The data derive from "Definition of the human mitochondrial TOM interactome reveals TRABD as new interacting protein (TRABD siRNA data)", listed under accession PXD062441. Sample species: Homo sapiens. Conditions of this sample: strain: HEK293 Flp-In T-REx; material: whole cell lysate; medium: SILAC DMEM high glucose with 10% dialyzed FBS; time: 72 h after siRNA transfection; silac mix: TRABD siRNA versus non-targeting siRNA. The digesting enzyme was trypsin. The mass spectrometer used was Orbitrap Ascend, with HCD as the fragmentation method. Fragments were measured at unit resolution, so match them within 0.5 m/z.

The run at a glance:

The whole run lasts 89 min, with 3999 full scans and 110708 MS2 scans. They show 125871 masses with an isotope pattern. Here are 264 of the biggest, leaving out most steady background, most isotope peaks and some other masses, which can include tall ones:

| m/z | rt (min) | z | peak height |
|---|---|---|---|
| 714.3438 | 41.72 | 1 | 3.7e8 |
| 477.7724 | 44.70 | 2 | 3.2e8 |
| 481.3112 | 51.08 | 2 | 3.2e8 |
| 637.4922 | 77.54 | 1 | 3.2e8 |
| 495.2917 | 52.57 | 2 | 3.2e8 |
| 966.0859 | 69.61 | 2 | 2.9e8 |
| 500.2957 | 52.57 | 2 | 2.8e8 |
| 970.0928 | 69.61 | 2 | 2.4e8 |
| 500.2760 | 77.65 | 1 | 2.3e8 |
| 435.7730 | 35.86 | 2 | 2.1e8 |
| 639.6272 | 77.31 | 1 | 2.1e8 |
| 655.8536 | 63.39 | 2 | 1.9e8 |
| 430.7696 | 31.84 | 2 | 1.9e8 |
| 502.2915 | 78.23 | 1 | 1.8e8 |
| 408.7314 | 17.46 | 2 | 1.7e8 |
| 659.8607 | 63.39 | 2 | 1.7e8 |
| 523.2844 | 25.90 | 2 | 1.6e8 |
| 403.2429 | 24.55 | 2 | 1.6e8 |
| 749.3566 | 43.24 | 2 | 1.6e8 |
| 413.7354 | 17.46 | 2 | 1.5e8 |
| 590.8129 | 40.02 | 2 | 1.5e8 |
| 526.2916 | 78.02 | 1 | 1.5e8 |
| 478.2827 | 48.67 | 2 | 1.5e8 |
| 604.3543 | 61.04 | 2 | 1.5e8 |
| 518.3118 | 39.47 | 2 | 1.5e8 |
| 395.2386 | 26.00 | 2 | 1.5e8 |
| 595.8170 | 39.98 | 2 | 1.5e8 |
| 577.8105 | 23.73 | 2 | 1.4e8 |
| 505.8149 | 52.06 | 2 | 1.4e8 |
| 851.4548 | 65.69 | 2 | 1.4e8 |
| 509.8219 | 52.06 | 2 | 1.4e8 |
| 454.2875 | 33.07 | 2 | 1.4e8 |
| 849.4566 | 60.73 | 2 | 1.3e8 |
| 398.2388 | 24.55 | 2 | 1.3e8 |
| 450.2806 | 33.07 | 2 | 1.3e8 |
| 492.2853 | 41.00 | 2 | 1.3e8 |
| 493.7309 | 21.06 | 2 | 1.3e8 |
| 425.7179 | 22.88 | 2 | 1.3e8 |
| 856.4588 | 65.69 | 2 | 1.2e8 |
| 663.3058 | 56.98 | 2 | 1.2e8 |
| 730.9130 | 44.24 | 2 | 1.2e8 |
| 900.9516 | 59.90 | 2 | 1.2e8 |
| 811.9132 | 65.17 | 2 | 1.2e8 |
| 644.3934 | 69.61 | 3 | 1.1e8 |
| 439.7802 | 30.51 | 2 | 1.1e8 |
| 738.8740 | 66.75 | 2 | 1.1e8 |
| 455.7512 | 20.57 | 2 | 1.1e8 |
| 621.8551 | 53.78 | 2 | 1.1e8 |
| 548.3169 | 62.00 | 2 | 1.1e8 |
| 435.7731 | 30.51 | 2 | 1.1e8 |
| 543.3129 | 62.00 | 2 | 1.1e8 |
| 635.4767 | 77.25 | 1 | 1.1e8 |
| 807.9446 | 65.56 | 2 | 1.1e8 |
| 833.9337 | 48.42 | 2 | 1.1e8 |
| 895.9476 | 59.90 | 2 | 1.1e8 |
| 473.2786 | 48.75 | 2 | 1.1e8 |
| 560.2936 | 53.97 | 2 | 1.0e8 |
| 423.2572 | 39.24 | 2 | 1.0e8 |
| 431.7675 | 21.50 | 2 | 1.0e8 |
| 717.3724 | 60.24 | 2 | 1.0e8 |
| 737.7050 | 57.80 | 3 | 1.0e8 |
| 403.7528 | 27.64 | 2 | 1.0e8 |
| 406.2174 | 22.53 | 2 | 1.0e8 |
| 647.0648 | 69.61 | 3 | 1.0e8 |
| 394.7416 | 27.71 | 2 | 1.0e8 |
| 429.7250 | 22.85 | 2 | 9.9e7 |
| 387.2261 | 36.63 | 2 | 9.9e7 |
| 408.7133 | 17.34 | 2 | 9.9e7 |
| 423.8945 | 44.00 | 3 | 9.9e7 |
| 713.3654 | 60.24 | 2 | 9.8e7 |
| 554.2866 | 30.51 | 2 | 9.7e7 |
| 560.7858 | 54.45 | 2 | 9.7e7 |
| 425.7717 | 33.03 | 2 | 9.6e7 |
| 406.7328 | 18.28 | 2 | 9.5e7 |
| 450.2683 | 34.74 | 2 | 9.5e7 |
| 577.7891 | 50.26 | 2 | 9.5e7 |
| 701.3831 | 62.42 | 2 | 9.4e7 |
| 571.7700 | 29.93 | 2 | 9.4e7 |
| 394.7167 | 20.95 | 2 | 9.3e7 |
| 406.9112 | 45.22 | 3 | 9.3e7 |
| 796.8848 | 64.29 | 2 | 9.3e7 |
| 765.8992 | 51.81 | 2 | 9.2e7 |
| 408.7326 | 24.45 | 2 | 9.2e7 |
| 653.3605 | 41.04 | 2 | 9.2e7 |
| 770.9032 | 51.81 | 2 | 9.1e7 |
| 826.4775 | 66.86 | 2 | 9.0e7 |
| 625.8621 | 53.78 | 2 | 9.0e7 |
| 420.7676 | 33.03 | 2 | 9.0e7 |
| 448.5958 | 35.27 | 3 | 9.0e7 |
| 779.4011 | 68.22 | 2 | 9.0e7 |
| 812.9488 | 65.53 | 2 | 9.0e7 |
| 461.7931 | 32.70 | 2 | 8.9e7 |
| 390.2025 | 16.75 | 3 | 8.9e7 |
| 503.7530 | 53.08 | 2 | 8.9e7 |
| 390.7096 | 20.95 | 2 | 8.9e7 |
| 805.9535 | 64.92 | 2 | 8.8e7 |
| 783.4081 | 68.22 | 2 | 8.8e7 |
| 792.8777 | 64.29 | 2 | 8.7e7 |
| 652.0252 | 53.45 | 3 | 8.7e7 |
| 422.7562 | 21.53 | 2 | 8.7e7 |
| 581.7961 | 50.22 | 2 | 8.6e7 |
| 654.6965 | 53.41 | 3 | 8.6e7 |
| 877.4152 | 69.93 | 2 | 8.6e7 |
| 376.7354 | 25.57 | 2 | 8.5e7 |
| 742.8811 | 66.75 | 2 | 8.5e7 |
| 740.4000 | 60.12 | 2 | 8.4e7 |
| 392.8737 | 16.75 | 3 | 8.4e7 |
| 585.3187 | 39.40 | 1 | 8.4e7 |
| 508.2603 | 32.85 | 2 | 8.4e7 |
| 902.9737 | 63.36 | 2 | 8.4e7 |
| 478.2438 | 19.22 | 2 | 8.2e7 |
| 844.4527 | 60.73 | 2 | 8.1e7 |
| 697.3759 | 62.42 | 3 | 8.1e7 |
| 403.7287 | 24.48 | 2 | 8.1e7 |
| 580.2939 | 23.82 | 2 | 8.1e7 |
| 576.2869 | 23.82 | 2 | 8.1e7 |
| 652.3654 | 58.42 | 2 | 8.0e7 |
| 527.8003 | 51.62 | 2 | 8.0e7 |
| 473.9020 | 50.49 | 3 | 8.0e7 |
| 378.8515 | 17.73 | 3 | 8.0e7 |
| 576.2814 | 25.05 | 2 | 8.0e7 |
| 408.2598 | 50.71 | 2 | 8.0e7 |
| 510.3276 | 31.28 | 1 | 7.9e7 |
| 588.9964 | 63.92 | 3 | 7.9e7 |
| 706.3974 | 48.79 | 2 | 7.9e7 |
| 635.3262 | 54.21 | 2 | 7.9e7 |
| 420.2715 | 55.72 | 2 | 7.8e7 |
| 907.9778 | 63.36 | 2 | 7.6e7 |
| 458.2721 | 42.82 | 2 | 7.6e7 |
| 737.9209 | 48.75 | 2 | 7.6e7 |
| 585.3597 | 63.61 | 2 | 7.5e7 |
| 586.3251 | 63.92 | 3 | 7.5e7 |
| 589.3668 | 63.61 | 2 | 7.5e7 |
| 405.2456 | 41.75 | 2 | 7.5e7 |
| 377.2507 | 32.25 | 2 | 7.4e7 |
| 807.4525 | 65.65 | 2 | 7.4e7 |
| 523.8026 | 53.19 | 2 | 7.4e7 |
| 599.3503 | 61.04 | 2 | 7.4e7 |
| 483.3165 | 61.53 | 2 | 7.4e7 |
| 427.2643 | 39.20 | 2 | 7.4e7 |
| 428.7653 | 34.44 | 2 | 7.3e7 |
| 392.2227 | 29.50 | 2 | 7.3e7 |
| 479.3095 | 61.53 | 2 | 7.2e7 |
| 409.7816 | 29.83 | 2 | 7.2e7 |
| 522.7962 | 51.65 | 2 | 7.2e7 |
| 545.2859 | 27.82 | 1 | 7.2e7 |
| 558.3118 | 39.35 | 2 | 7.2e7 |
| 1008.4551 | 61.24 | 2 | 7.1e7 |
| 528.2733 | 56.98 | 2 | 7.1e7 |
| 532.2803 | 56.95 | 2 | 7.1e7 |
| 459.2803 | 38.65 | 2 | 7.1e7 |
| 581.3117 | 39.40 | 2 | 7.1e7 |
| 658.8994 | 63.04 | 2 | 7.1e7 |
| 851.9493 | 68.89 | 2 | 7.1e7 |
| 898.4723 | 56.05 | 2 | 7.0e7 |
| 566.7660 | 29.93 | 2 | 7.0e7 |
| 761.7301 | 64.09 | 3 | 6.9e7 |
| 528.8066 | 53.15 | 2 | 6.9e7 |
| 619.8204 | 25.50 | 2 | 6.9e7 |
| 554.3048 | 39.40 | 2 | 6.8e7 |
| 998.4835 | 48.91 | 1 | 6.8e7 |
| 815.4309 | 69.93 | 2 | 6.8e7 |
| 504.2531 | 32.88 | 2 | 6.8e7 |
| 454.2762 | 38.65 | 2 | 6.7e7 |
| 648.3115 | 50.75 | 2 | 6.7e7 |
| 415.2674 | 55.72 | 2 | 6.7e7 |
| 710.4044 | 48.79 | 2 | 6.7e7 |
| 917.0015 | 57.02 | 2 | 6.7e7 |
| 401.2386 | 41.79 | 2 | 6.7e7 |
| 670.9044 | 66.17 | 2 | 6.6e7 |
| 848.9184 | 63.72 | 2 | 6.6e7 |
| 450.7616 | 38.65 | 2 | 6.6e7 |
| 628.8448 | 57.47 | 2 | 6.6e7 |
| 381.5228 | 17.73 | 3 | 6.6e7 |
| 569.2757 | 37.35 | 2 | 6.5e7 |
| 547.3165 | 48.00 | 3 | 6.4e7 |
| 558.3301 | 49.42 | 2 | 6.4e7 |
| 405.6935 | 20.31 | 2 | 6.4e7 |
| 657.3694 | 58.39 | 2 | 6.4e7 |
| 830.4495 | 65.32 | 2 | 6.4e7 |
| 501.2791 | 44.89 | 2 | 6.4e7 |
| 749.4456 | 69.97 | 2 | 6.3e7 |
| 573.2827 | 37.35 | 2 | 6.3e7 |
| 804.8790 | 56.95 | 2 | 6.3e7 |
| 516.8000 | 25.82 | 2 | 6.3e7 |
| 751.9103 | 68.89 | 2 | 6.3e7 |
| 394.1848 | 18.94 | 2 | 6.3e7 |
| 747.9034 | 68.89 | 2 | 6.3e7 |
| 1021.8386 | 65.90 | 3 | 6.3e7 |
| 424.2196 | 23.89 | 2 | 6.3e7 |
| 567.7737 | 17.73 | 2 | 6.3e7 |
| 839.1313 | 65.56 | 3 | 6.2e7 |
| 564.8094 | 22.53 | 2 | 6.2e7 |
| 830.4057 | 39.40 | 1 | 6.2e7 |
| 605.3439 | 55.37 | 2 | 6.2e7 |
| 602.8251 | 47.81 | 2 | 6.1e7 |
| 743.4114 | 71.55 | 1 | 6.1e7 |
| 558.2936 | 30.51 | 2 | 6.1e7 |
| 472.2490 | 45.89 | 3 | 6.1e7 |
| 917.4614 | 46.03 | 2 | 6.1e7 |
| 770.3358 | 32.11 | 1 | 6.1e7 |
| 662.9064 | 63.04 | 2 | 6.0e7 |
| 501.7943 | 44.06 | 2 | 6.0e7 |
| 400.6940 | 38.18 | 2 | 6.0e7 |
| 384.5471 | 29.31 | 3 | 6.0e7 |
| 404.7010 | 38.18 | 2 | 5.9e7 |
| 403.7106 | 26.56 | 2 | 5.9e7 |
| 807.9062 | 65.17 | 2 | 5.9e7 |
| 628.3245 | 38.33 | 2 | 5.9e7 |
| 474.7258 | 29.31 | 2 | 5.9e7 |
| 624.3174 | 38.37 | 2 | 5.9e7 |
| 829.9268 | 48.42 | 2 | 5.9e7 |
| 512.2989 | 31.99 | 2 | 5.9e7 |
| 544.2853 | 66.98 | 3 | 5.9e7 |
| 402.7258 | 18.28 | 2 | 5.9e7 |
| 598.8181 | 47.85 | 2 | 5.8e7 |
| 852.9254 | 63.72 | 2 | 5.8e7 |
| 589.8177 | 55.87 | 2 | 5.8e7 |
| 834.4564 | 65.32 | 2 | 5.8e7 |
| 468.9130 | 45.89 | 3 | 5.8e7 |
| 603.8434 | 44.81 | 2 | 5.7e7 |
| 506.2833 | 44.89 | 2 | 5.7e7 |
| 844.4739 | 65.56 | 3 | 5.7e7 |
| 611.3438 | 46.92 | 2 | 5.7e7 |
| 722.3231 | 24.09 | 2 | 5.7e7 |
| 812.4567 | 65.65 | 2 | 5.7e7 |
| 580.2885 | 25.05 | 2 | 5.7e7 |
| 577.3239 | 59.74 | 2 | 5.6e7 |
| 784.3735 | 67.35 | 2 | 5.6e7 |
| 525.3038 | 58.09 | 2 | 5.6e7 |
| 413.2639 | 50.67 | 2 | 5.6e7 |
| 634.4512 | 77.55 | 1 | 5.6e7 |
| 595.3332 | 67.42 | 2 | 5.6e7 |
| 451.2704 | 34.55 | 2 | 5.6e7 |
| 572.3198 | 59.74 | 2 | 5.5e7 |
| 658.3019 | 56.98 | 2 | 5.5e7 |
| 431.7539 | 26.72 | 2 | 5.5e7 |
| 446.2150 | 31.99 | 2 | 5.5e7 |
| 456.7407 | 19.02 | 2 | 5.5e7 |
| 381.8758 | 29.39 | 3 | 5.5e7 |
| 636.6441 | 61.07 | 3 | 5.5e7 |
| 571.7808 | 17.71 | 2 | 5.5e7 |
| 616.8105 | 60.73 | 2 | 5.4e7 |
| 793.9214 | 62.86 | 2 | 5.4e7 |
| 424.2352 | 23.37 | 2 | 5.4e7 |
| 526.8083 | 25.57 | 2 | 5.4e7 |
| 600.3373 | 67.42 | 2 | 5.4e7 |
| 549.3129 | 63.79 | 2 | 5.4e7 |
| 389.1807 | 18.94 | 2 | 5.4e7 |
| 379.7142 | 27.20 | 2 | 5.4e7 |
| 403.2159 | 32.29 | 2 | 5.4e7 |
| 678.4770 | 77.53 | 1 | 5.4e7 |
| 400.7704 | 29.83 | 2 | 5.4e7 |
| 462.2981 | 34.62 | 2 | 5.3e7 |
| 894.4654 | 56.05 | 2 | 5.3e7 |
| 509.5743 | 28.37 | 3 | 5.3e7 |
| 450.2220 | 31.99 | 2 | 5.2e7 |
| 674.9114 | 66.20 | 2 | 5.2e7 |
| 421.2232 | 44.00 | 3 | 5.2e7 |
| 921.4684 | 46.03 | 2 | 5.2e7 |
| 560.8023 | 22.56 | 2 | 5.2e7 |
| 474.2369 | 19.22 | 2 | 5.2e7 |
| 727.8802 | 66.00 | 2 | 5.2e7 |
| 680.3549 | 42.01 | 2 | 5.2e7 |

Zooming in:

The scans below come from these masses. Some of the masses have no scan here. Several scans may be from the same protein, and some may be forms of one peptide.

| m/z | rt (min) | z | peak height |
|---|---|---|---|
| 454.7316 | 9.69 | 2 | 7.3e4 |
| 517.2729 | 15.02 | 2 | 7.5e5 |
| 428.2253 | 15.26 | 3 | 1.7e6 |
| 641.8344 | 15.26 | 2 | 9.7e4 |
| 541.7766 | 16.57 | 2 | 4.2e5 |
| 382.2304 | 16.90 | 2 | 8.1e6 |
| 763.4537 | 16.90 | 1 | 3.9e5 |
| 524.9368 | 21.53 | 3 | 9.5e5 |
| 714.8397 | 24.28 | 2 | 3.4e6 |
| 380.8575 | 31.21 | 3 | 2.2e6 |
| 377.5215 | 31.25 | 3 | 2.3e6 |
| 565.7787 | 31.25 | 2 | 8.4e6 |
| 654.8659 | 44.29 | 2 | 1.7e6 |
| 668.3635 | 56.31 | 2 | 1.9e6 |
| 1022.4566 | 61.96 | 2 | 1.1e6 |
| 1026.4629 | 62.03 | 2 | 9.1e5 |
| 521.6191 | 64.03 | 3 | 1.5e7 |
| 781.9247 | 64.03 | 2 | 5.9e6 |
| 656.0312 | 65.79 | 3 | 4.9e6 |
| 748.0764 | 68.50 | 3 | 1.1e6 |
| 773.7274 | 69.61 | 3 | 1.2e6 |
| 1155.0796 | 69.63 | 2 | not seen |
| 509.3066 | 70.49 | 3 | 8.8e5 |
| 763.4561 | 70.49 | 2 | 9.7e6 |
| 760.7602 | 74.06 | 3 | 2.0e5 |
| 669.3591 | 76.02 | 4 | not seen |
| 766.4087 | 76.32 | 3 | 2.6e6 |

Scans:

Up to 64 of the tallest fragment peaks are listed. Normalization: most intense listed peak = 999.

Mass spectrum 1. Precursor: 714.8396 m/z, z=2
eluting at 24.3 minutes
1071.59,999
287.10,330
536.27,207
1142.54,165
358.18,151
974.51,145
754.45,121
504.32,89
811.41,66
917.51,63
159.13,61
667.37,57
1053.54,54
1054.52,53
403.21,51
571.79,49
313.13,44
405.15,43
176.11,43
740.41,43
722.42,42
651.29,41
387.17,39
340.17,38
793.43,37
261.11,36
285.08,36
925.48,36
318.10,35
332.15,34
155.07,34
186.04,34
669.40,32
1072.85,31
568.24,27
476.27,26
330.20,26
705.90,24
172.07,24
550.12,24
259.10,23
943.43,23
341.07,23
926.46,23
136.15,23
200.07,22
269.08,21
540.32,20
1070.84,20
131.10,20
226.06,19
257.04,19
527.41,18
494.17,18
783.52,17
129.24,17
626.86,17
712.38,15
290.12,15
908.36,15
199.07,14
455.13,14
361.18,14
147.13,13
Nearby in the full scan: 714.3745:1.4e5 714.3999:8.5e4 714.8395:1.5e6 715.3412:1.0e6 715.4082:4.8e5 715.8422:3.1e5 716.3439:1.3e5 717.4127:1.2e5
Possible identities:
- TGQAPGYSYTAANK (confident)
Protein: Cytochrome c (CYCS, P99999)
Peaks accounted for: 147.13 y(1) | 261.11 y(2) | 332.15 y(3) | 403.21 y(4) | 504.32 y(5) | 667.37 y(6) | 754.45 y(7) | 917.51 y(8) | 974.51 y(9) | 1071.59 y(10) | 536.27 y(10)++ | 1142.54 y(11) | 571.79 y(11)++ | 159.13 b(2) | 287.10 b(3) | 358.18 b(4) | 925.48 b(9) | 1053.54 y(10)-H2O | 269.08 b(3)-H2O | 340.17 b(4)-H2O | 131.10 a(2) | 259.10 a(3) | 330.20 a(4) | 705.90 precursor-H2O++ | 136.15 Y immonium | 926.46 b(9) isotope

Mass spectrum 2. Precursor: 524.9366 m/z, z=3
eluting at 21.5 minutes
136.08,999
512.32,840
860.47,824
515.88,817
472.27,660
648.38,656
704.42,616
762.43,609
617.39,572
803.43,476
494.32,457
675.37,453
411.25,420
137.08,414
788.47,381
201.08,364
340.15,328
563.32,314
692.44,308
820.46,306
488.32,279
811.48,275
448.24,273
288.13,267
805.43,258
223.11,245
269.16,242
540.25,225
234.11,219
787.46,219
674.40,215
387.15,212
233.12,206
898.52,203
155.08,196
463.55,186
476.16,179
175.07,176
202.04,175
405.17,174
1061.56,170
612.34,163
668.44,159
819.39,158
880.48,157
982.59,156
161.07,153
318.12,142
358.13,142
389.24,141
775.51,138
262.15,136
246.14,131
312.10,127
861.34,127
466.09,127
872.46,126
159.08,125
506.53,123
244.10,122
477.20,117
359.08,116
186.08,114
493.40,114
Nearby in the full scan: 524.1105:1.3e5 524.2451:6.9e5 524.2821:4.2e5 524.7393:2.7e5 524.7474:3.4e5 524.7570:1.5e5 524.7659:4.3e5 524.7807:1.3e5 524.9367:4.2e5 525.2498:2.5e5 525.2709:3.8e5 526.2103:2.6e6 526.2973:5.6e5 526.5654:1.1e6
Possible identities:
- K[Label:13C(6)15N(2)]TGQAPGYSYTAANK[Label:13C(6)15N(2)] (confident)
Protein: Cytochrome c (CYCS, P99999)
Peaks accounted for: 155.08 y(1) | 269.16 y(2) | 340.15 y(3) | 411.25 y(4) | 512.32 y(5) | 675.37 y(6) | 762.43 y(7) | 463.55 y(8)++ | 982.59 y(9) | 540.25 y(10)++ | 668.44 y(13)++ | 494.32 b(5) | 648.38 b(7) | 811.48 b(8) | 898.52 b(9) | 1061.56 b(10) | 617.39 b(12)++ | 405.17 b(4)-H2O | 880.48 b(9)-H2O | 136.08 Y immonium

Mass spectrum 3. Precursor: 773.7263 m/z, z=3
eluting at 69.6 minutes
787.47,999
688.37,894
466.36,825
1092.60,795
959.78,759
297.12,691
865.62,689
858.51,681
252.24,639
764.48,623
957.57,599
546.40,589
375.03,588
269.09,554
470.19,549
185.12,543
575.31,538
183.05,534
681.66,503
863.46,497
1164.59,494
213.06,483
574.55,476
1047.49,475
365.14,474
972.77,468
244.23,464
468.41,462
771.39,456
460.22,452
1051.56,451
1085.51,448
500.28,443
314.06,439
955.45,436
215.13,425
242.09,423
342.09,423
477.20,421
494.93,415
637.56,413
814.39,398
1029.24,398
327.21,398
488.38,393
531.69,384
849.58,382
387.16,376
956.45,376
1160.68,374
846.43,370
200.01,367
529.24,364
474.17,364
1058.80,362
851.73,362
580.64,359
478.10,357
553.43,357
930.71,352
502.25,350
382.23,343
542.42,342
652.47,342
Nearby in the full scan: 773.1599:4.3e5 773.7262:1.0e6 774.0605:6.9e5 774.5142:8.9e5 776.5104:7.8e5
Possible identities:
- QGQYSPMAIEEQVAVIYAGVR[Label:13C(6)15N(4)] (confident)
Protein: ATP synthase F(1) complex subunit alpha, mitochondrial (ATP5F1A, P25705)
Peaks accounted for: 185.12 y(1) | 575.31 y(5) | 688.37 y(6) | 787.47 y(7) | 858.51 y(8) | 957.57 y(9) | 764.48 y(14)++ | 314.06 b(3) | 477.20 b(4) | 863.46 b(8) | 553.43 b(10)++

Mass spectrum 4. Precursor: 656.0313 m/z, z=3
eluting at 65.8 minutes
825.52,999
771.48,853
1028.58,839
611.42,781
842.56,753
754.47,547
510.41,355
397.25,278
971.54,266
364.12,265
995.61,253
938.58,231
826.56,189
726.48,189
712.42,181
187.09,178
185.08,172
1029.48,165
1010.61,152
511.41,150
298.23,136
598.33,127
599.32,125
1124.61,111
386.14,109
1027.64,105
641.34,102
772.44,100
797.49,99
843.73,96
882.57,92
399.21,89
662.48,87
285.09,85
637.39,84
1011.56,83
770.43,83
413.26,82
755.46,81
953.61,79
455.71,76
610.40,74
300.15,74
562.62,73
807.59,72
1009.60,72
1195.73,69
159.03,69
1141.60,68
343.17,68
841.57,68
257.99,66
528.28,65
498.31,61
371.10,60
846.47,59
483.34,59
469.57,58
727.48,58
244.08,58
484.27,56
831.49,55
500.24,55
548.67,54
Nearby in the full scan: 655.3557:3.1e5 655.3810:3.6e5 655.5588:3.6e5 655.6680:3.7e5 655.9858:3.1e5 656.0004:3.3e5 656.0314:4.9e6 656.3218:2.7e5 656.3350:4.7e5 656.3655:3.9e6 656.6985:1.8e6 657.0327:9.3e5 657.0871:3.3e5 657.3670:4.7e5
Possible identities:
- LIHFSGVALGEAC[Carbamidomethyl]TIVLR[Label:13C(6)15N(4)] (confident)
Protein: T-complex protein 1 subunit beta (CCT2, P78371)
Peaks accounted for: 185.08 y(1) | 298.23 y(2) | 397.25 y(3) | 510.41 y(4) | 611.42 y(5) | 771.48 y(6) | 842.56 y(7) | 971.54 y(8) | 1028.58 y(9) | 1141.60 y(10) | 364.12 b(3) | 754.47 b(7) | 825.52 b(8) | 413.26 b(8)++ | 938.58 b(9) | 995.61 b(10) | 498.31 b(10)++ | 1124.61 b(11) | 1195.73 b(12) | 953.61 y(8)-H2O | 1010.61 y(9)-H2O | 637.39 b(6)-H2O | 882.57 b(17)-H2O++ | 483.34 a(4) | 726.48 a(7) | 797.49 a(8) | 598.33 b(5) or b(12)++ | 755.46 b(7) isotope | 772.44 y(6) isotope | 826.56 b(8) isotope | 843.73 y(7) isotope | 1011.56 y(9)-H2O isotope | 1029.48 y(9) isotope

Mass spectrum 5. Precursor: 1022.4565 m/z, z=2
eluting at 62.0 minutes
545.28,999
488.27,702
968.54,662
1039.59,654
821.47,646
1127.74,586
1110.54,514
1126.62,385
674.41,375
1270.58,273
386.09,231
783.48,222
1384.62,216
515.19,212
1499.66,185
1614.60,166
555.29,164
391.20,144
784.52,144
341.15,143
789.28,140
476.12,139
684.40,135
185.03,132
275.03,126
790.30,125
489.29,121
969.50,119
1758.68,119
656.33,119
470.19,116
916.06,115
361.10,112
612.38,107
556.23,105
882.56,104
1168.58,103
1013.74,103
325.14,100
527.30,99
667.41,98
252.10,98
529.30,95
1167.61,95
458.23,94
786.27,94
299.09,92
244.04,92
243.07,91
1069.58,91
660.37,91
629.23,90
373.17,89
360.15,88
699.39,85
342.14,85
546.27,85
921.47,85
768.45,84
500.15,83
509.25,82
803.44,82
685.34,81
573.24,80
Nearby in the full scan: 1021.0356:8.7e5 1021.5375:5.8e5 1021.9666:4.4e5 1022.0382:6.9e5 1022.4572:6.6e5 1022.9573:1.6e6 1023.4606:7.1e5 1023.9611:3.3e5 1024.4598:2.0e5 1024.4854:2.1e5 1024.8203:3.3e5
Possible identities:
- LATGSDDNC[Carbamidomethyl]AAFFEGPPFK (confident)
Protein: WD repeat-containing protein 1 (WDR1, O75083)
Peaks accounted for: 391.20 y(3) | 488.27 y(4) | 674.41 y(6) | 821.47 y(7) | 968.54 y(8) | 1039.59 y(9) | 1110.54 y(10) | 1270.58 y(11) | 1384.62 y(12) | 1499.66 y(13) | 1614.60 y(14) | 1758.68 y(16) | 185.03 b(2) | 660.37 b(7) | 373.17 y(3)-H2O | 470.19 y(4)-H2O | 656.33 y(6)-H2O | 803.44 y(7)-H2O | 325.14 b(4)-H2O | 527.30 y(5)-H2O or b(6)-H2O | 545.28 y(5) or b(6) | 1013.74 precursor-H2O++ | 489.29 y(4) isotope | 969.50 y(8) isotope

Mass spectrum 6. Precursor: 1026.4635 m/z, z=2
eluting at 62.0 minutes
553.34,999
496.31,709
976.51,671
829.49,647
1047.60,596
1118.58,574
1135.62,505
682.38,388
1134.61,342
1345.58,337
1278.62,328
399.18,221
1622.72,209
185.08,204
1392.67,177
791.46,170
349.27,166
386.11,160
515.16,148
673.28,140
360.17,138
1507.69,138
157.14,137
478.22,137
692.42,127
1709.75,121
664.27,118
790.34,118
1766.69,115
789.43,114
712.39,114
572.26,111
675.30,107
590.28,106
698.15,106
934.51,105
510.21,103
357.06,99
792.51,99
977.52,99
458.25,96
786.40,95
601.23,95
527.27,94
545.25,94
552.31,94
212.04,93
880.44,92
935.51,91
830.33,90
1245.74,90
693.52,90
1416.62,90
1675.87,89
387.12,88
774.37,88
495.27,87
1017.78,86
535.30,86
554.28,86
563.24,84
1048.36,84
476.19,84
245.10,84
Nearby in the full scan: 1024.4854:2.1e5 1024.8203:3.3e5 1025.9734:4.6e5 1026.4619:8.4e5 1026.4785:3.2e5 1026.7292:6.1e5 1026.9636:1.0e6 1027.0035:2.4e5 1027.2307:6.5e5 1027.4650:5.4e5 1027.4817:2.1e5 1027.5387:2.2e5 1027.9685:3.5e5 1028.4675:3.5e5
Against scan 5, this peptide measures about 8.01 Da heavier. Recurring here: that scan's b(2). Moved by the same mass: that scan's y(3) to 399.18, y(4) to 496.31, y(6) to 682.38, y(7) to 829.49, y(8) to 976.51.
Possible identities:
- LATGSDDNC[Carbamidomethyl]AAFFEGPPFK[Label:13C(6)15N(2)] (confident)
Protein: WD repeat-containing protein 1 (WDR1, O75083)
Peaks accounted for: 399.18 y(3) | 496.31 y(4) | 553.34 y(5) | 682.38 y(6) | 829.49 y(7) | 976.51 y(8) | 1047.60 y(9) | 1118.58 y(10) | 1278.62 y(11) | 1392.67 y(12) | 1507.69 y(13) | 1622.72 y(14) | 1709.75 y(15) | 1766.69 y(16) | 185.08 b(2) | 545.25 b(6) | 774.37 b(8) | 478.22 y(4)-H2O | 535.30 y(5)-H2O | 664.27 y(6)-H2O | 527.27 b(6)-H2O | 157.14 a(2) | 934.51 y(17)++ or b(9) | 1017.78 precursor-H2O++ | 554.28 y(5) isotope | 830.33 y(7) isotope | 977.52 y(8) isotope

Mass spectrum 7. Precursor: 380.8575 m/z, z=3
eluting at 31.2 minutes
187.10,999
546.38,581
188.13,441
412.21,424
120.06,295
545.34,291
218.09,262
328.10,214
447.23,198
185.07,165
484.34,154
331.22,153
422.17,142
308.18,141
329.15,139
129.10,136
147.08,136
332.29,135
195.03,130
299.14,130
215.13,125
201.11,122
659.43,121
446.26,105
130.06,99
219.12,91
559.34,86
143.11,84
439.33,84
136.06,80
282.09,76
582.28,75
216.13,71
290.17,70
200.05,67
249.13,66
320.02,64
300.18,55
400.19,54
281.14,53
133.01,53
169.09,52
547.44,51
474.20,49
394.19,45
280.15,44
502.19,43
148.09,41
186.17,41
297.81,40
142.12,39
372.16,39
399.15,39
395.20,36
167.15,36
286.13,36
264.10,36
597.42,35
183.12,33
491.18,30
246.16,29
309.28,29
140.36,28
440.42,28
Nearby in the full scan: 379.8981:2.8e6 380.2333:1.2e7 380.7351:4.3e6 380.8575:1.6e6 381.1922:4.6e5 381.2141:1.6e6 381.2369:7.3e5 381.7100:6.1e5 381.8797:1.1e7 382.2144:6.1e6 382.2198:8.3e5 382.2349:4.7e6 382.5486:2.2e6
Possible identities:
- HGINC[Carbamidomethyl]FINR[Label:13C(6)15N(4)] (confident)
Protein: T-complex protein 1 subunit beta (CCT2, P78371)
Peaks accounted for: 185.07 y(1) | 299.14 y(2) | 412.21 y(3) | 559.34 y(4) | 502.19 y(8)++ | 195.03 b(2) | 308.18 b(3) | 422.17 b(4) | 582.28 b(5) | 281.14 y(2)-H2O | 282.09 y(2)-NH3 | 290.17 b(3)-H2O | 120.06 F immonium

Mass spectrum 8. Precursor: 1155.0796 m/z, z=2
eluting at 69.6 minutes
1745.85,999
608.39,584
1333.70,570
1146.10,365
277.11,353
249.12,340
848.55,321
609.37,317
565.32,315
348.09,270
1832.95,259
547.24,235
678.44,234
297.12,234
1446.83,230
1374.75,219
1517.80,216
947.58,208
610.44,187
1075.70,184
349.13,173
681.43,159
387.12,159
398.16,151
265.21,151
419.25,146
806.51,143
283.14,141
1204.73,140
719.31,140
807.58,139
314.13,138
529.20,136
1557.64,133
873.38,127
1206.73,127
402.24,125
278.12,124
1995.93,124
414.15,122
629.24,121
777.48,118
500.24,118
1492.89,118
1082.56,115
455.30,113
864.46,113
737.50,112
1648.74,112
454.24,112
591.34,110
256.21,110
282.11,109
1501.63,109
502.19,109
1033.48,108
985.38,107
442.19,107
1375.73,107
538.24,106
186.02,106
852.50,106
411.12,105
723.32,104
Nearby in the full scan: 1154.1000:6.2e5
Relative to scan 3, the neutral mass is about 10.01 Da lighter. Shared peaks include that scan's b(3). Moved by the same mass: that scan's y(5) to 565.32, y(6) to 678.44, y(7) to 777.48, y(8) to 848.55, y(9) to 947.58.
Possible identities:
- QGQYSPMAIEEQVAVIYAGVR (confident)
Protein: ATP synthase F(1) complex subunit alpha, mitochondrial (ATP5F1A, P25705)
Peaks accounted for: 402.24 y(4) | 565.32 y(5) | 678.44 y(6) | 777.48 y(7) | 848.55 y(8) | 947.58 y(9) | 1075.70 y(10) | 538.24 y(10)++ | 1204.73 y(11) | 1333.70 y(12) | 1446.83 y(13) | 1517.80 y(14) | 1648.74 y(15) | 1745.85 y(16) | 873.38 y(16)++ | 1832.95 y(17) | 1995.93 y(18) | 186.02 b(2) | 314.13 b(3) | 256.21 y(2)-H2O | 864.46 y(16)-H2O++ | 297.12 b(3)-NH3 | 547.24 b(5)-NH3 | 1146.10 precursor-H2O++

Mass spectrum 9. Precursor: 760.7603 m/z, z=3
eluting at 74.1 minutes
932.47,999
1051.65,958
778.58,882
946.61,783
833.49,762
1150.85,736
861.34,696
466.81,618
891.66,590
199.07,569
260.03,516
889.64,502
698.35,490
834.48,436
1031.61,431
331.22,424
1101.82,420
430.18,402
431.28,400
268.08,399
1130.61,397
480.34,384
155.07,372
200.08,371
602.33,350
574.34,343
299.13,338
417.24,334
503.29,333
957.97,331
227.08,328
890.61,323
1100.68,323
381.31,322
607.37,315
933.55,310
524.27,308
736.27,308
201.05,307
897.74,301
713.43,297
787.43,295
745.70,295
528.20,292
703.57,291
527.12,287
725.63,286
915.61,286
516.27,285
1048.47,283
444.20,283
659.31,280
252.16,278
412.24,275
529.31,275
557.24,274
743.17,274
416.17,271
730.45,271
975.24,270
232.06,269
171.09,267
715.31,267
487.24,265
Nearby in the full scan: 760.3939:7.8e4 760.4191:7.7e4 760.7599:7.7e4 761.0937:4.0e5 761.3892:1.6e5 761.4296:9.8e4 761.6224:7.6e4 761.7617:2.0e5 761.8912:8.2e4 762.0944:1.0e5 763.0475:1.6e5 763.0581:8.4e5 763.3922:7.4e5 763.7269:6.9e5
Possible identities:
- C[Carbamidomethyl]VAVGPGGYAVVVC[Carbamidomethyl]IGQIVLLK[Label:13C(6)15N(2)] (confident)
Protein: WD repeat-containing protein 1 (WDR1, O75083)
Peaks accounted for: 155.07 y(1) | 381.31 y(3) | 480.34 y(4) | 778.58 y(7) | 891.66 y(8) | 1051.65 y(9) | 1150.85 y(10) | 897.74 y(17)++ | 260.03 b(2) | 331.22 b(3) | 430.18 b(4) | 487.24 b(5) | 698.35 b(8) | 861.34 b(9) | 932.47 b(10) | 1031.61 b(11) | 516.27 b(11)++ | 1130.61 b(12) | 703.57 y(6)-H2O | 412.24 b(4)-H2O | 743.17 b(15)-H2O++ | 232.06 a(2) | 933.55 b(10) isotope

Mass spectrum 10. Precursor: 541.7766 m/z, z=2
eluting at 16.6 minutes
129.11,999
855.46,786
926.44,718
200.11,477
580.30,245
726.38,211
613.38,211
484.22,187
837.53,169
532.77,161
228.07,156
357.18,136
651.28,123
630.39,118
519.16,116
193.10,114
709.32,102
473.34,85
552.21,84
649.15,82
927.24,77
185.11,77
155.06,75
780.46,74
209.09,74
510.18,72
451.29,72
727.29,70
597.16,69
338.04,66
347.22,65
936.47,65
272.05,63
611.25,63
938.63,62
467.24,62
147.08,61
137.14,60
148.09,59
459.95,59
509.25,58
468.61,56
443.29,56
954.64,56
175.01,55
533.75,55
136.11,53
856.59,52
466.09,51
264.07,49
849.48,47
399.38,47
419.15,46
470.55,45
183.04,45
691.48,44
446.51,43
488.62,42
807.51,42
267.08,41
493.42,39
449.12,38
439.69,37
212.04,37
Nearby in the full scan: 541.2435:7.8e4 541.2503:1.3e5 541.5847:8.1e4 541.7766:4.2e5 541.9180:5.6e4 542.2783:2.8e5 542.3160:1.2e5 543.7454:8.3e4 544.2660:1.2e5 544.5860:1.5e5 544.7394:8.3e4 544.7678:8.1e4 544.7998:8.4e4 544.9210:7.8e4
Possible identities:
- [Carbamidomethyl]-VAEIEHAEK (likely)
Protein: T-complex protein 1 subunit beta (CCT2, P78371), if the peptide is right
Peaks accounted for: 147.08 y(1) | 347.22 y(3) | 484.22 y(4) | 613.38 y(5) | 726.38 y(6) | 855.46 y(7) | 926.44 y(8) | 228.07 b(2) | 357.18 b(3) | 807.51 b(7) | 936.47 b(8) | 467.24 y(4)-NH3 | 709.32 y(6)-NH3 | 129.11 a(1) | 200.11 a(2) | 532.77 precursor-H2O++ | 727.29 y(6) isotope | 856.59 y(7) isotope

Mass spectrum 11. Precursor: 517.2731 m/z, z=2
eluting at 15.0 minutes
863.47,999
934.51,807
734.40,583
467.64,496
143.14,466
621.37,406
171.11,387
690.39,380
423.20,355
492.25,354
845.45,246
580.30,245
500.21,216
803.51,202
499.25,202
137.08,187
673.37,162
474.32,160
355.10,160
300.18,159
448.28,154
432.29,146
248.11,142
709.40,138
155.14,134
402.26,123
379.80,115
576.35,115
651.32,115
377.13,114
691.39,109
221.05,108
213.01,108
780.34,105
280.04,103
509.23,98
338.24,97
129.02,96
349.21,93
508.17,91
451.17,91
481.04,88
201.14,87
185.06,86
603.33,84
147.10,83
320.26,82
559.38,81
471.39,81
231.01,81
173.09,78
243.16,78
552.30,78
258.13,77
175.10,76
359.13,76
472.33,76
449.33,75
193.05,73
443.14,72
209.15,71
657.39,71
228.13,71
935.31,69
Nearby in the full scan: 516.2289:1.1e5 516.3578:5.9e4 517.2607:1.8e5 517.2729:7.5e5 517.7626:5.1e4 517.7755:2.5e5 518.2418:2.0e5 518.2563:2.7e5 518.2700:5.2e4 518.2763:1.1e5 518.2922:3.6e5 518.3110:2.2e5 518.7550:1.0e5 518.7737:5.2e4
Possible identities:
- VAEIEHAEK[Label:13C(6)15N(2)] (confident)
Protein: T-complex protein 1 subunit beta (CCT2, P78371)
Peaks accounted for: 155.14 y(1) | 355.10 y(3) | 492.25 y(4) | 621.37 y(5) | 734.40 y(6) | 863.47 y(7) | 432.29 y(7)++ | 934.51 y(8) | 467.64 y(8)++ | 171.11 b(2) | 300.18 b(3) | 137.08 y(1)-H2O | 603.33 y(5)-H2O | 845.45 y(7)-H2O | 143.14 a(2) | 651.32 a(6) | 508.17 precursor-H2O++

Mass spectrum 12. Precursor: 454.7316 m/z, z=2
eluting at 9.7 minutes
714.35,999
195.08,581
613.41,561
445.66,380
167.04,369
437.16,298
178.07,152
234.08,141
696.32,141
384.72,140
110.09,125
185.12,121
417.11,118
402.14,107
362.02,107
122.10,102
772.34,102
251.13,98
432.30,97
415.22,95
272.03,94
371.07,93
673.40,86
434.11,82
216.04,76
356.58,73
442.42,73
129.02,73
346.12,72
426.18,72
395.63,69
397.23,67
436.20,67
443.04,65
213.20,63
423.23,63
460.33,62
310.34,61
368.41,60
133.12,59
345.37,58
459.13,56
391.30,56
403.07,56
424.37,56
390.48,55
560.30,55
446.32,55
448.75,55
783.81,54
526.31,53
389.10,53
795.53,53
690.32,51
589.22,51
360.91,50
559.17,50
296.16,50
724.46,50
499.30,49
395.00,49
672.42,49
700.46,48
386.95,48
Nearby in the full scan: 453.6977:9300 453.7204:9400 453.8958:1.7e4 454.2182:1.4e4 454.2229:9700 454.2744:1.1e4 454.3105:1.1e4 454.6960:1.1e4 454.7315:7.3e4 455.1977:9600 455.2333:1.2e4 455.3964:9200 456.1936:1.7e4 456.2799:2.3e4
Possible identities:
- GHTNQVSR[Label:13C(6)15N(4)] (confident)
Protein: WD repeat-containing protein 1 (WDR1, O75083)
Peaks accounted for: 185.12 y(1) | 272.03 y(2) | 371.07 y(3) | 499.30 y(4) | 613.41 y(5) | 714.35 y(6) | 195.08 b(2) | 296.16 b(3) | 724.46 b(7) | 167.04 a(2) | 696.32 y(6)-H2O or a(7) | 445.66 precursor-H2O++ | 110.09 H immonium

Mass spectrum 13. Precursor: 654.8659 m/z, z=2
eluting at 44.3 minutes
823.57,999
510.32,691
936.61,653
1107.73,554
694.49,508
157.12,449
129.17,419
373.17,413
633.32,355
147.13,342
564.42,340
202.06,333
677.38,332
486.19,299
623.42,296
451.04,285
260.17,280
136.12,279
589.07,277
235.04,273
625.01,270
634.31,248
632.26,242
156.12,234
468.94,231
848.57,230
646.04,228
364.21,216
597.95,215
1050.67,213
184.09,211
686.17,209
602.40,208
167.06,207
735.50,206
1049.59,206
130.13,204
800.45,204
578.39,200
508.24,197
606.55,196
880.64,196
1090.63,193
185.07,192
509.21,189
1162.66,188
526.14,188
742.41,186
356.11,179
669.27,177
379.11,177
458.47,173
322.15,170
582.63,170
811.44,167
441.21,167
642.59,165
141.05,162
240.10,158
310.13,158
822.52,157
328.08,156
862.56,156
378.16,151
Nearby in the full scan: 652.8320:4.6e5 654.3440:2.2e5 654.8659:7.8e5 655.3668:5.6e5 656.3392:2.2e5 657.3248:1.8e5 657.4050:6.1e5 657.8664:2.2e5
Possible identities:
- [Carbamidomethyl]-GSGNLEAIHIIK (likely)
Protein: T-complex protein 1 subunit beta (CCT2, P78371), if the peptide is right
Peaks accounted for: 147.13 y(1) | 260.17 y(2) | 510.32 y(4) | 623.42 y(5) | 694.49 y(6) | 823.57 y(7) | 936.61 y(8) | 1050.67 y(9) | 1107.73 y(10) | 597.95 y(11)++ | 202.06 b(2) | 373.17 b(4) | 486.19 b(5) | 1049.59 b(10) | 1162.66 b(11) | 129.17 y(1)-H2O | 1090.63 y(10)-NH3 | 184.09 b(2)-H2O | 356.11 b(4)-NH3 | 669.27 b(7)-NH3 | 468.94 y(8)++ or b(9)++ | 646.04 precursor-H2O++

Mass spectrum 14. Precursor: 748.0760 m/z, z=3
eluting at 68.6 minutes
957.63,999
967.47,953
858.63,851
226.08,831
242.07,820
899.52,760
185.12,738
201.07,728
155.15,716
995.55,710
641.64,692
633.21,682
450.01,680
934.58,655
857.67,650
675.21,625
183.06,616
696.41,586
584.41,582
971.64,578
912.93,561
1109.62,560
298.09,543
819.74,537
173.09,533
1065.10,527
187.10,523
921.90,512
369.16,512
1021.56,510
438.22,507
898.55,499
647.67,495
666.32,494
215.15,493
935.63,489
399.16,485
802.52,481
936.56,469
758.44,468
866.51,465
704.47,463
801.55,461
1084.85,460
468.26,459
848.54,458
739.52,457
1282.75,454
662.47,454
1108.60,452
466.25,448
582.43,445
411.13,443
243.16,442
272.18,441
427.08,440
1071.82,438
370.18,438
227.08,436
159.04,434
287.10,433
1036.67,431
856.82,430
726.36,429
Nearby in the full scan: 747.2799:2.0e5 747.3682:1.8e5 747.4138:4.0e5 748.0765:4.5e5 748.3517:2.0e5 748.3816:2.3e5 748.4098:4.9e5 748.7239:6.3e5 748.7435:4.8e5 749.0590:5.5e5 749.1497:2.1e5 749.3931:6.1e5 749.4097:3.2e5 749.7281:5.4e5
Possible identities:
- ISQAEEEDQQLLGHLLLVAK[Label:13C(6)15N(2)] (confident)
Protein: Adenosine 5'-monophosphoramidase HINT2 (HINT2, Q9BX68)
Peaks accounted for: 155.15 y(1) | 226.08 y(2) | 438.22 y(4) | 801.55 y(7) | 858.63 y(8) | 971.64 y(9) | 1084.85 y(10) | 857.67 y(15)++ | 921.90 y(16)++ | 957.63 y(17)++ | 1021.56 y(18)++ | 1065.10 y(19)++ | 201.07 b(2) | 173.09 a(2)

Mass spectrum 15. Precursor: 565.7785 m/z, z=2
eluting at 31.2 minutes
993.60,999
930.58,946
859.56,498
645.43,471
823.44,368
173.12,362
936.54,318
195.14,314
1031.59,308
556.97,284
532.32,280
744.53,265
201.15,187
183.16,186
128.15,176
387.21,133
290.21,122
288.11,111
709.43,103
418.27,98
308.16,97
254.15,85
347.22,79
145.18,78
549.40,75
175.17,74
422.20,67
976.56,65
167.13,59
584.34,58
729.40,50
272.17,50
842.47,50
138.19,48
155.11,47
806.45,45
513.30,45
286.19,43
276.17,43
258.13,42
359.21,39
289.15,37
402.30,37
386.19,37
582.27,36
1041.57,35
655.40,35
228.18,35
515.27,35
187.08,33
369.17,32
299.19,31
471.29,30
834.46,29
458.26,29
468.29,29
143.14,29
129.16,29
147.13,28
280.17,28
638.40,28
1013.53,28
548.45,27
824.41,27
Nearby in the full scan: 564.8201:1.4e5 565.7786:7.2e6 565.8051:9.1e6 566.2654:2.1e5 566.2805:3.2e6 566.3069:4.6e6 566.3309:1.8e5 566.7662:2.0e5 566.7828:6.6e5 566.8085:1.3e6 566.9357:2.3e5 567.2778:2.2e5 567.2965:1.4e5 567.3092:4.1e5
Compared with scan 7, this peptide measures about 10.01 Da lighter. Recurring here: scan 7's b(2), b(3), b(4) and b(5). Moved by the same mass: scan 7's y(1) to 175.17, y(3) to 402.30, y(4) to 549.40.
Possible identities:
- HGINC[Carbamidomethyl]FINR (confident)
Protein: T-complex protein 1 subunit beta (CCT2, P78371)
Peaks accounted for: 175.17 y(1) | 402.30 y(3) | 549.40 y(4) | 709.43 y(5) | 823.44 y(6) | 936.54 y(7) | 993.60 y(8) | 195.14 b(2) | 308.16 b(3) | 422.20 b(4) | 582.27 b(5) | 729.40 b(6) | 842.47 b(7) | 272.17 y(2)-NH3 | 532.32 y(4)-NH3 | 806.45 y(6)-NH3 | 976.56 y(8)-NH3 | 290.21 b(3)-H2O | 167.13 a(2) | 280.17 a(3) | 556.97 precursor-H2O++

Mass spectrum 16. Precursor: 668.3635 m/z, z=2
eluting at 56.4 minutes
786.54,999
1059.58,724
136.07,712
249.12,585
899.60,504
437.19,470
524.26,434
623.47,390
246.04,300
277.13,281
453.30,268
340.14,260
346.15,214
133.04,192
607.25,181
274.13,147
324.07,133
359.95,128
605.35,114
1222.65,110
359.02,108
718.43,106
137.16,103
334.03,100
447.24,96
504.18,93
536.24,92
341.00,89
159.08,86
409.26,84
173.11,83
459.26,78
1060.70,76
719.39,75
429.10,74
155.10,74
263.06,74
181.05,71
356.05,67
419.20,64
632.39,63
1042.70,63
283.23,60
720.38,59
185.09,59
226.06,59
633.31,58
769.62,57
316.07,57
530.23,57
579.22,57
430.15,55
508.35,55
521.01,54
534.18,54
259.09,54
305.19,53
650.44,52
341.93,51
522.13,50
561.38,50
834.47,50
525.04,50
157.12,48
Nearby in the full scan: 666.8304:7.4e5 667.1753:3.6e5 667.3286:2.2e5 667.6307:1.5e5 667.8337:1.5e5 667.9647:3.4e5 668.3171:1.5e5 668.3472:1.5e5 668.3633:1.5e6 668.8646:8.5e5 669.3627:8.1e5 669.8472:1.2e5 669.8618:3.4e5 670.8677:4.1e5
Possible identities:
- LYC[Carbamidomethyl]IYVAIGQK[Label:13C(6)15N(2)] (confident)
Protein: ATP synthase F(1) complex subunit alpha, mitochondrial (ATP5F1A, P25705)
Peaks accounted for: 155.10 y(1) | 283.23 y(2) | 340.14 y(3) | 453.30 y(4) | 524.26 y(5) | 623.47 y(6) | 786.54 y(7) | 899.60 y(8) | 1059.58 y(9) | 530.23 y(9)++ | 1222.65 y(10) | 277.13 b(2) | 437.19 b(3) | 605.35 y(6)-H2O | 259.09 b(2)-H2O | 419.20 b(3)-H2O | 249.12 a(2) | 409.26 a(3) | 136.07 Y immonium | 1060.70 y(9) isotope

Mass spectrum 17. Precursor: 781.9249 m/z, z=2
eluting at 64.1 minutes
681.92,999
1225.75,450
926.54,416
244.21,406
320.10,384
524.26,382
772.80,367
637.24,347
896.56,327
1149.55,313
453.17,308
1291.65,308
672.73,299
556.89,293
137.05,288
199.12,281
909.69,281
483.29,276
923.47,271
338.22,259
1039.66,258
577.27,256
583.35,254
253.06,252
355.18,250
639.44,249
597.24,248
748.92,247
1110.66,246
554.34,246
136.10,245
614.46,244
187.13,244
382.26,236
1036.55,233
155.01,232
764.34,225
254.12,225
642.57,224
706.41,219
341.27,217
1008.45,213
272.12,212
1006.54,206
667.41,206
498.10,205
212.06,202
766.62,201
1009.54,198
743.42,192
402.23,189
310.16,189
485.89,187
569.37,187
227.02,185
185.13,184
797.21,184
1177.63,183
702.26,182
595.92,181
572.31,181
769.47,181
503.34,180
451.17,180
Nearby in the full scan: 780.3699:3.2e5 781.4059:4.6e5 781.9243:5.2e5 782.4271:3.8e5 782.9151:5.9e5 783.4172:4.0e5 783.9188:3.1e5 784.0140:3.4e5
Possible identities:
- SLHDALC[Carbamidomethyl]VLAQTVK[Label:13C(6)15N(2)] (confident)
Protein: T-complex protein 1 subunit beta (CCT2, P78371)
Peaks accounted for: 155.01 y(1) | 355.18 y(3) | 483.29 y(4) | 554.34 y(5) | 667.41 y(6) | 766.62 y(7) | 926.54 y(8) | 1039.66 y(9) | 1110.66 y(10) | 1225.75 y(11) | 681.92 y(12)++ | 338.22 b(3) | 453.17 b(4) | 524.26 b(5) | 637.24 b(6) | 797.21 b(7) | 896.56 b(8) | 137.05 y(1)-H2O | 320.10 b(3)-H2O | 1291.65 b(12)-H2O | 310.16 a(3) | 772.80 precursor-H2O++

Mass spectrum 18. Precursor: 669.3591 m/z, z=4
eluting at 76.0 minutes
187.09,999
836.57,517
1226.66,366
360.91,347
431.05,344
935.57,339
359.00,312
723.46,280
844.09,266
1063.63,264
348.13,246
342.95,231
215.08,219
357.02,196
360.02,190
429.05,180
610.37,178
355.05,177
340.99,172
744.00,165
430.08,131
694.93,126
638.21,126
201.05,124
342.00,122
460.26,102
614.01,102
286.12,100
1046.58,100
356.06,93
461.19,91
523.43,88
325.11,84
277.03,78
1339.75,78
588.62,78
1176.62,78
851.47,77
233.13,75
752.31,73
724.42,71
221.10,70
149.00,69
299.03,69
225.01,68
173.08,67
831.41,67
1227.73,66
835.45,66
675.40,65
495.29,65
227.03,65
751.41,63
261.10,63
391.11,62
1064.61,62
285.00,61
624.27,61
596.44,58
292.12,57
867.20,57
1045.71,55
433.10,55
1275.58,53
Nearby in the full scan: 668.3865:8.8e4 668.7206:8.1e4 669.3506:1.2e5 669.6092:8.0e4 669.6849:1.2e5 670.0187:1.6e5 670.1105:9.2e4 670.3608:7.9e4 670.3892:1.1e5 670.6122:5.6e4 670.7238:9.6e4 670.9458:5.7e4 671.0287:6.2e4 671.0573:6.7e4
Possible identities:
- INALTAASEAAC[Carbamidomethyl]LIVSVDETIK[Label:13C(6)15N(2)]NPR[Label:13C(6)15N(4)] (probable)
Protein: T-complex protein 1 subunit eta (CCT7, Q99832)
Peaks accounted for: 1176.62 y(10) | 1275.58 y(11) | 694.93 y(12)++ | 751.41 y(13)++ | 831.41 y(14)++ | 867.20 y(15)++ | 299.03 b(3) | 495.29 b(5)-H2O | 638.21 b(7)-NH3 or y(11)++

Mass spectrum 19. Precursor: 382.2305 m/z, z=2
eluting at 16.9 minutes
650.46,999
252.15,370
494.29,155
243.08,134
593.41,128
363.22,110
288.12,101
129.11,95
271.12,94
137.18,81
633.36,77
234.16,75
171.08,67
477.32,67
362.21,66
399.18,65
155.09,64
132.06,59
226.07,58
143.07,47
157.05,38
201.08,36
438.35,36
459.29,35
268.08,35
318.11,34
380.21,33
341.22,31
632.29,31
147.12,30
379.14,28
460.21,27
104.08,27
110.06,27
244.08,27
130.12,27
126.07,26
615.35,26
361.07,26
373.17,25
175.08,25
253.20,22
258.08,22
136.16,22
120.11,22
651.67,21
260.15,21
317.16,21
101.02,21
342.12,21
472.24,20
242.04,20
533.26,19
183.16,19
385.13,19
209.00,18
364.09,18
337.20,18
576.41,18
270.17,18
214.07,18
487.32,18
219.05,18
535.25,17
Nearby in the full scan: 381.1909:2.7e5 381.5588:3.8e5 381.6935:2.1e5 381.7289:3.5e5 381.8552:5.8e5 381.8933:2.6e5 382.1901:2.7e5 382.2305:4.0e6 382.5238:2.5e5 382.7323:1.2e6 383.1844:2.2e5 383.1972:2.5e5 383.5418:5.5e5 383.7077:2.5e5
Possible identities:
- IGVNQPK[Label:13C(6)15N(2)] (confident)
Protein: T-complex protein 1 subunit beta (CCT2, P78371)
Peaks accounted for: 155.09 y(1) | 252.15 y(2) | 380.21 y(3) | 494.29 y(4) | 593.41 y(5) | 650.46 y(6) | 171.08 b(2) | 137.18 y(1)-H2O | 234.16 y(2)-H2O | 362.21 y(3)-H2O | 363.22 y(3)-NH3 | 633.36 y(6)-NH3 | 143.07 a(2) | 364.09 y(3)-NH3 isotope

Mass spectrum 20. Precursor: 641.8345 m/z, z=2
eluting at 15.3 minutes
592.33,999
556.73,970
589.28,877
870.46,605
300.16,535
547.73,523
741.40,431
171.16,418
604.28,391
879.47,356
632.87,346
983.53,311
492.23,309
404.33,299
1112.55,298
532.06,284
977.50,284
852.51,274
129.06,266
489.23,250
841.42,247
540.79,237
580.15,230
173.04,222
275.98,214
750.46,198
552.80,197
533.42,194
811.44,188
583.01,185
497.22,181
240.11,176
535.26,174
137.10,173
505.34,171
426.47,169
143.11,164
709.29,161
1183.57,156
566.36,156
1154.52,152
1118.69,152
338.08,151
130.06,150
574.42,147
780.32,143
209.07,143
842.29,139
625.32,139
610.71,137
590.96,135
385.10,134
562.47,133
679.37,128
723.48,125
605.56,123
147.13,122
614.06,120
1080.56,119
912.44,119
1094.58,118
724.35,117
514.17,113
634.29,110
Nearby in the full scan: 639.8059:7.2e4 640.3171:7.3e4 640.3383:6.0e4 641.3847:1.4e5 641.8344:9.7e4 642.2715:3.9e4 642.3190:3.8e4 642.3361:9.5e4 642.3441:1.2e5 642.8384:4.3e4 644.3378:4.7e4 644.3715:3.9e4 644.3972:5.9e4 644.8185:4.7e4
Compared with scan 11, the neutral mass is about 249.12 Da heavier. Recurring here: scan 11's b(2) and b(3). Shifted by that mass: that scan's y(1) to 404.33 (y(3) here), y(3) to 604.28 (y(5) here), y(4) to 741.40 (y(6) here), y(5) to 870.46 (y(7) here), y(6) to 983.53 (y(8) here).
Possible identities:
- VAEIEHAEKEK (confident)
Protein: T-complex protein 1 subunit beta (CCT2, P78371)
Peaks accounted for: 147.13 y(1) | 404.33 y(3) | 533.42 y(4) | 604.28 y(5) | 741.40 y(6) | 870.46 y(7) | 983.53 y(8) | 492.23 y(8)++ | 1112.55 y(9) | 556.73 y(9)++ | 1183.57 y(10) | 592.33 y(10)++ | 171.16 b(2) | 300.16 b(3) | 679.37 b(6) | 750.46 b(7) | 879.47 b(8) | 129.06 y(1)-H2O | 1094.58 y(9)-H2O | 143.11 a(2) | 632.87 precursor-H2O++

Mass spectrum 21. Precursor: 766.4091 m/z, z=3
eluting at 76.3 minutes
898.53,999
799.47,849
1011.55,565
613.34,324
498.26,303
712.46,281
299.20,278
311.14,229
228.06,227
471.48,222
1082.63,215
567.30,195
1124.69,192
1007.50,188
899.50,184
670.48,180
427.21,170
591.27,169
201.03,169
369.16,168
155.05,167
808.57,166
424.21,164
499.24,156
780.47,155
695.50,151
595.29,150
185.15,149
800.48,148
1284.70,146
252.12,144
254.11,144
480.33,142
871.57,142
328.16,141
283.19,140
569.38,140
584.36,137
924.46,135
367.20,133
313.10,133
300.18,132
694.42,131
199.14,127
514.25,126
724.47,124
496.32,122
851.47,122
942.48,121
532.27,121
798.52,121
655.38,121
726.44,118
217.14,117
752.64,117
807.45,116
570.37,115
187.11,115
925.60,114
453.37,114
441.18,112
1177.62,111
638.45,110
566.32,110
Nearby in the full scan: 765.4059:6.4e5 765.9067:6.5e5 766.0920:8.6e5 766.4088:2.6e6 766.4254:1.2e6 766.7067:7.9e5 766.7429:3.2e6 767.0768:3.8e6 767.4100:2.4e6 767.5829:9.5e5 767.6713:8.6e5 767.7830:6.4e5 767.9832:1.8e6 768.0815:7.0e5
Against scan 18, this peptide measures about 377.20 Da lighter. Recurring here: scan 18's b(3). Moved by the same mass: that scan's y(10) to 799.47 (y(7) here), y(11) to 898.53 (y(8) here).
Possible identities:
- INALTAASEAAC[Carbamidomethyl]LIVSVDETIK[Label:13C(6)15N(2)] (confident)
Protein: T-complex protein 1 subunit eta (CCT7, Q99832)
Peaks accounted for: 155.05 y(1) | 369.16 y(3) | 185.15 y(3)++ | 498.26 y(4) | 613.34 y(5) | 712.46 y(6) | 799.47 y(7) | 898.53 y(8) | 1011.55 y(9) | 1124.69 y(10) | 1284.70 y(11) | 228.06 b(2) | 299.20 b(3) | 584.36 b(6) | 655.38 b(7) | 871.57 b(9) | 942.48 b(10) | 480.33 y(4)-H2O | 595.29 y(5)-H2O | 694.42 y(6)-H2O | 496.32 b(5)-NH3 | 566.32 b(6)-H2O | 567.30 b(6)-NH3 | 724.47 b(8)-H2O | 924.46 b(10)-H2O | 800.48 y(7) isotope | 899.50 y(8) isotope

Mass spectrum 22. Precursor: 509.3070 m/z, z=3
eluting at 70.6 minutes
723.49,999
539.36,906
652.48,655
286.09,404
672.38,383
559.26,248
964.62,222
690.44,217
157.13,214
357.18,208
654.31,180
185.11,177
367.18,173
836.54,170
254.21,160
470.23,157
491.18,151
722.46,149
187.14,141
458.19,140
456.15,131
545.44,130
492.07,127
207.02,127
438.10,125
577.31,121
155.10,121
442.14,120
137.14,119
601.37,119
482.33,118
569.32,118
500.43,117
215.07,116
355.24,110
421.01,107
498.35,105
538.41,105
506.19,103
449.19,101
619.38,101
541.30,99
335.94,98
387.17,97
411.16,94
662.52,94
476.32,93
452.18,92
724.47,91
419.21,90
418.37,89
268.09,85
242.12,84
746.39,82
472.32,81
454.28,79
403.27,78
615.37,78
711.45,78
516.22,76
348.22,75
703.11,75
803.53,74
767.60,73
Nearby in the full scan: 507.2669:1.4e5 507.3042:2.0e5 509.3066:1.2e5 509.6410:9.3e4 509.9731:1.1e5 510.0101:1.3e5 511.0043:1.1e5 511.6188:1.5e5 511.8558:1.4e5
Possible identities:
- LTSFIGAIAIGDLVK[Label:13C(6)15N(2)] (confident)
Protein: T-complex protein 1 subunit beta (CCT2, P78371)
Peaks accounted for: 155.10 y(1) | 254.21 y(2) | 367.18 y(3) | 482.33 y(4) | 539.36 y(5) | 652.48 y(6) | 723.49 y(7) | 836.54 y(8) | 454.28 y(9)++ | 964.62 y(10) | 449.19 b(4) | 619.38 b(6) | 690.44 b(7) | 803.53 b(8) | 137.14 y(1)-H2O | 601.37 b(6)-H2O | 672.38 b(7)-H2O | 187.14 a(2) | 724.47 y(7) isotope

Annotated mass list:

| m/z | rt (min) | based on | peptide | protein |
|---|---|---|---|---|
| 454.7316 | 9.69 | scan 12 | GHTNQVSR[Label:13C(6)15N(4)] | WDR1 |
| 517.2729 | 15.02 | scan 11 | VAEIEHAEK[Label:13C(6)15N(2)] | CCT2 |
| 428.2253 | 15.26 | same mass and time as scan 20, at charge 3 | VAEIEHAEKEK | CCT2 |
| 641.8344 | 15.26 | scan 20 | VAEIEHAEKEK | CCT2 |
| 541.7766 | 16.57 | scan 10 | [Carbamidomethyl]-VAEIEHAEK (uncertain) | CCT2, if the peptide is right |
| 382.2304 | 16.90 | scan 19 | IGVNQPK[Label:13C(6)15N(2)] | CCT2 |
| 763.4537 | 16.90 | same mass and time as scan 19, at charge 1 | IGVNQPK[Label:13C(6)15N(2)] | CCT2 |
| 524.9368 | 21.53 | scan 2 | K[Label:13C(6)15N(2)]TGQAPGYSYTAANK[Label:13C(6)15N(2)] | CYCS |
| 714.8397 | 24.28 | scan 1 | TGQAPGYSYTAANK | CYCS |
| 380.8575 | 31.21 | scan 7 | HGINC[Carbamidomethyl]FINR[Label:13C(6)15N(4)] | CCT2 |
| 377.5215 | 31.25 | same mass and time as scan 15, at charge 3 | HGINC[Carbamidomethyl]FINR | CCT2 |
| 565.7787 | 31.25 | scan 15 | HGINC[Carbamidomethyl]FINR | CCT2 |
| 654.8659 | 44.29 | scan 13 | [Carbamidomethyl]-GSGNLEAIHIIK (uncertain) | CCT2, if the peptide is right |
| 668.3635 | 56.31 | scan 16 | LYC[Carbamidomethyl]IYVAIGQK[Label:13C(6)15N(2)] | ATP5F1A |
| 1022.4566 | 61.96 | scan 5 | LATGSDDNC[Carbamidomethyl]AAFFEGPPFK | WDR1 |
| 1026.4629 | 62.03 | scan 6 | LATGSDDNC[Carbamidomethyl]AAFFEGPPFK[Label:13C(6)15N(2)] | WDR1 |
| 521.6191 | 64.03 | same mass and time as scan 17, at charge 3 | SLHDALC[Carbamidomethyl]VLAQTVK[Label:13C(6)15N(2)] | CCT2 |
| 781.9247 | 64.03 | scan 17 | SLHDALC[Carbamidomethyl]VLAQTVK[Label:13C(6)15N(2)] | CCT2 |
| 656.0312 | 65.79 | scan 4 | LIHFSGVALGEAC[Carbamidomethyl]TIVLR[Label:13C(6)15N(4)] | CCT2 |
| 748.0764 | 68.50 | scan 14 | ISQAEEEDQQLLGHLLLVAK[Label:13C(6)15N(2)] | HINT2 |
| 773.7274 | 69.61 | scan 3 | QGQYSPMAIEEQVAVIYAGVR[Label:13C(6)15N(4)] | ATP5F1A |
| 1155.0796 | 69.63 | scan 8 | QGQYSPMAIEEQVAVIYAGVR | ATP5F1A |
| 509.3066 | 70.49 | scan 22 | LTSFIGAIAIGDLVK[Label:13C(6)15N(2)] | CCT2 |
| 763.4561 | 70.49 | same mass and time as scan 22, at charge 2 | LTSFIGAIAIGDLVK[Label:13C(6)15N(2)] | CCT2 |
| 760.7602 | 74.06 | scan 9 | C[Carbamidomethyl]VAVGPGGYAVVVC[Carbamidomethyl]IGQIVLLK[Label:13C(6)15N(2)] | WDR1 |
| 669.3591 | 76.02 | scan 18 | INALTAASEAAC[Carbamidomethyl]LIVSVDETIK[Label:13C(6)15N(2)]NPR[Label:13C(6)15N(4)] | CCT7 |
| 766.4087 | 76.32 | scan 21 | INALTAASEAAC[Carbamidomethyl]LIVSVDETIK[Label:13C(6)15N(2)] | CCT7 |

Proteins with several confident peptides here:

- Scans 1 and 2: 2 peptides of Cytochrome c (CYCS, P99999). These scans cover residues 40-54 of its 105 residues.
- Scans 3, 8 and 16: 2 peptides of ATP synthase F(1) complex subunit alpha, mitochondrial (ATP5F1A, P25705). These scans cover residues 242-252 and 473-493 of its 553 residues.
- Scans 4, 7, 11, 15, 17, 19, 20 and 22: 7 peptides of T-complex protein 1 subunit beta (CCT2, P78371). These scans cover residues 26-40, 224-230, 264-274, 285-293, 359-376 and 389-402 of its 535 residues. Scans 10 and 13 may belong here too.
- Scans 5, 6, 9 and 12: 3 peptides of WD repeat-containing protein 1 (WDR1, O75083). These scans cover residues 162-180, 363-370 and 412-433 of its 606 residues.
- Scans 18 and 21: 2 peptides of T-complex protein 1 subunit eta (CCT7, Q99832). These scans cover residues 500-524 of its 543 residues.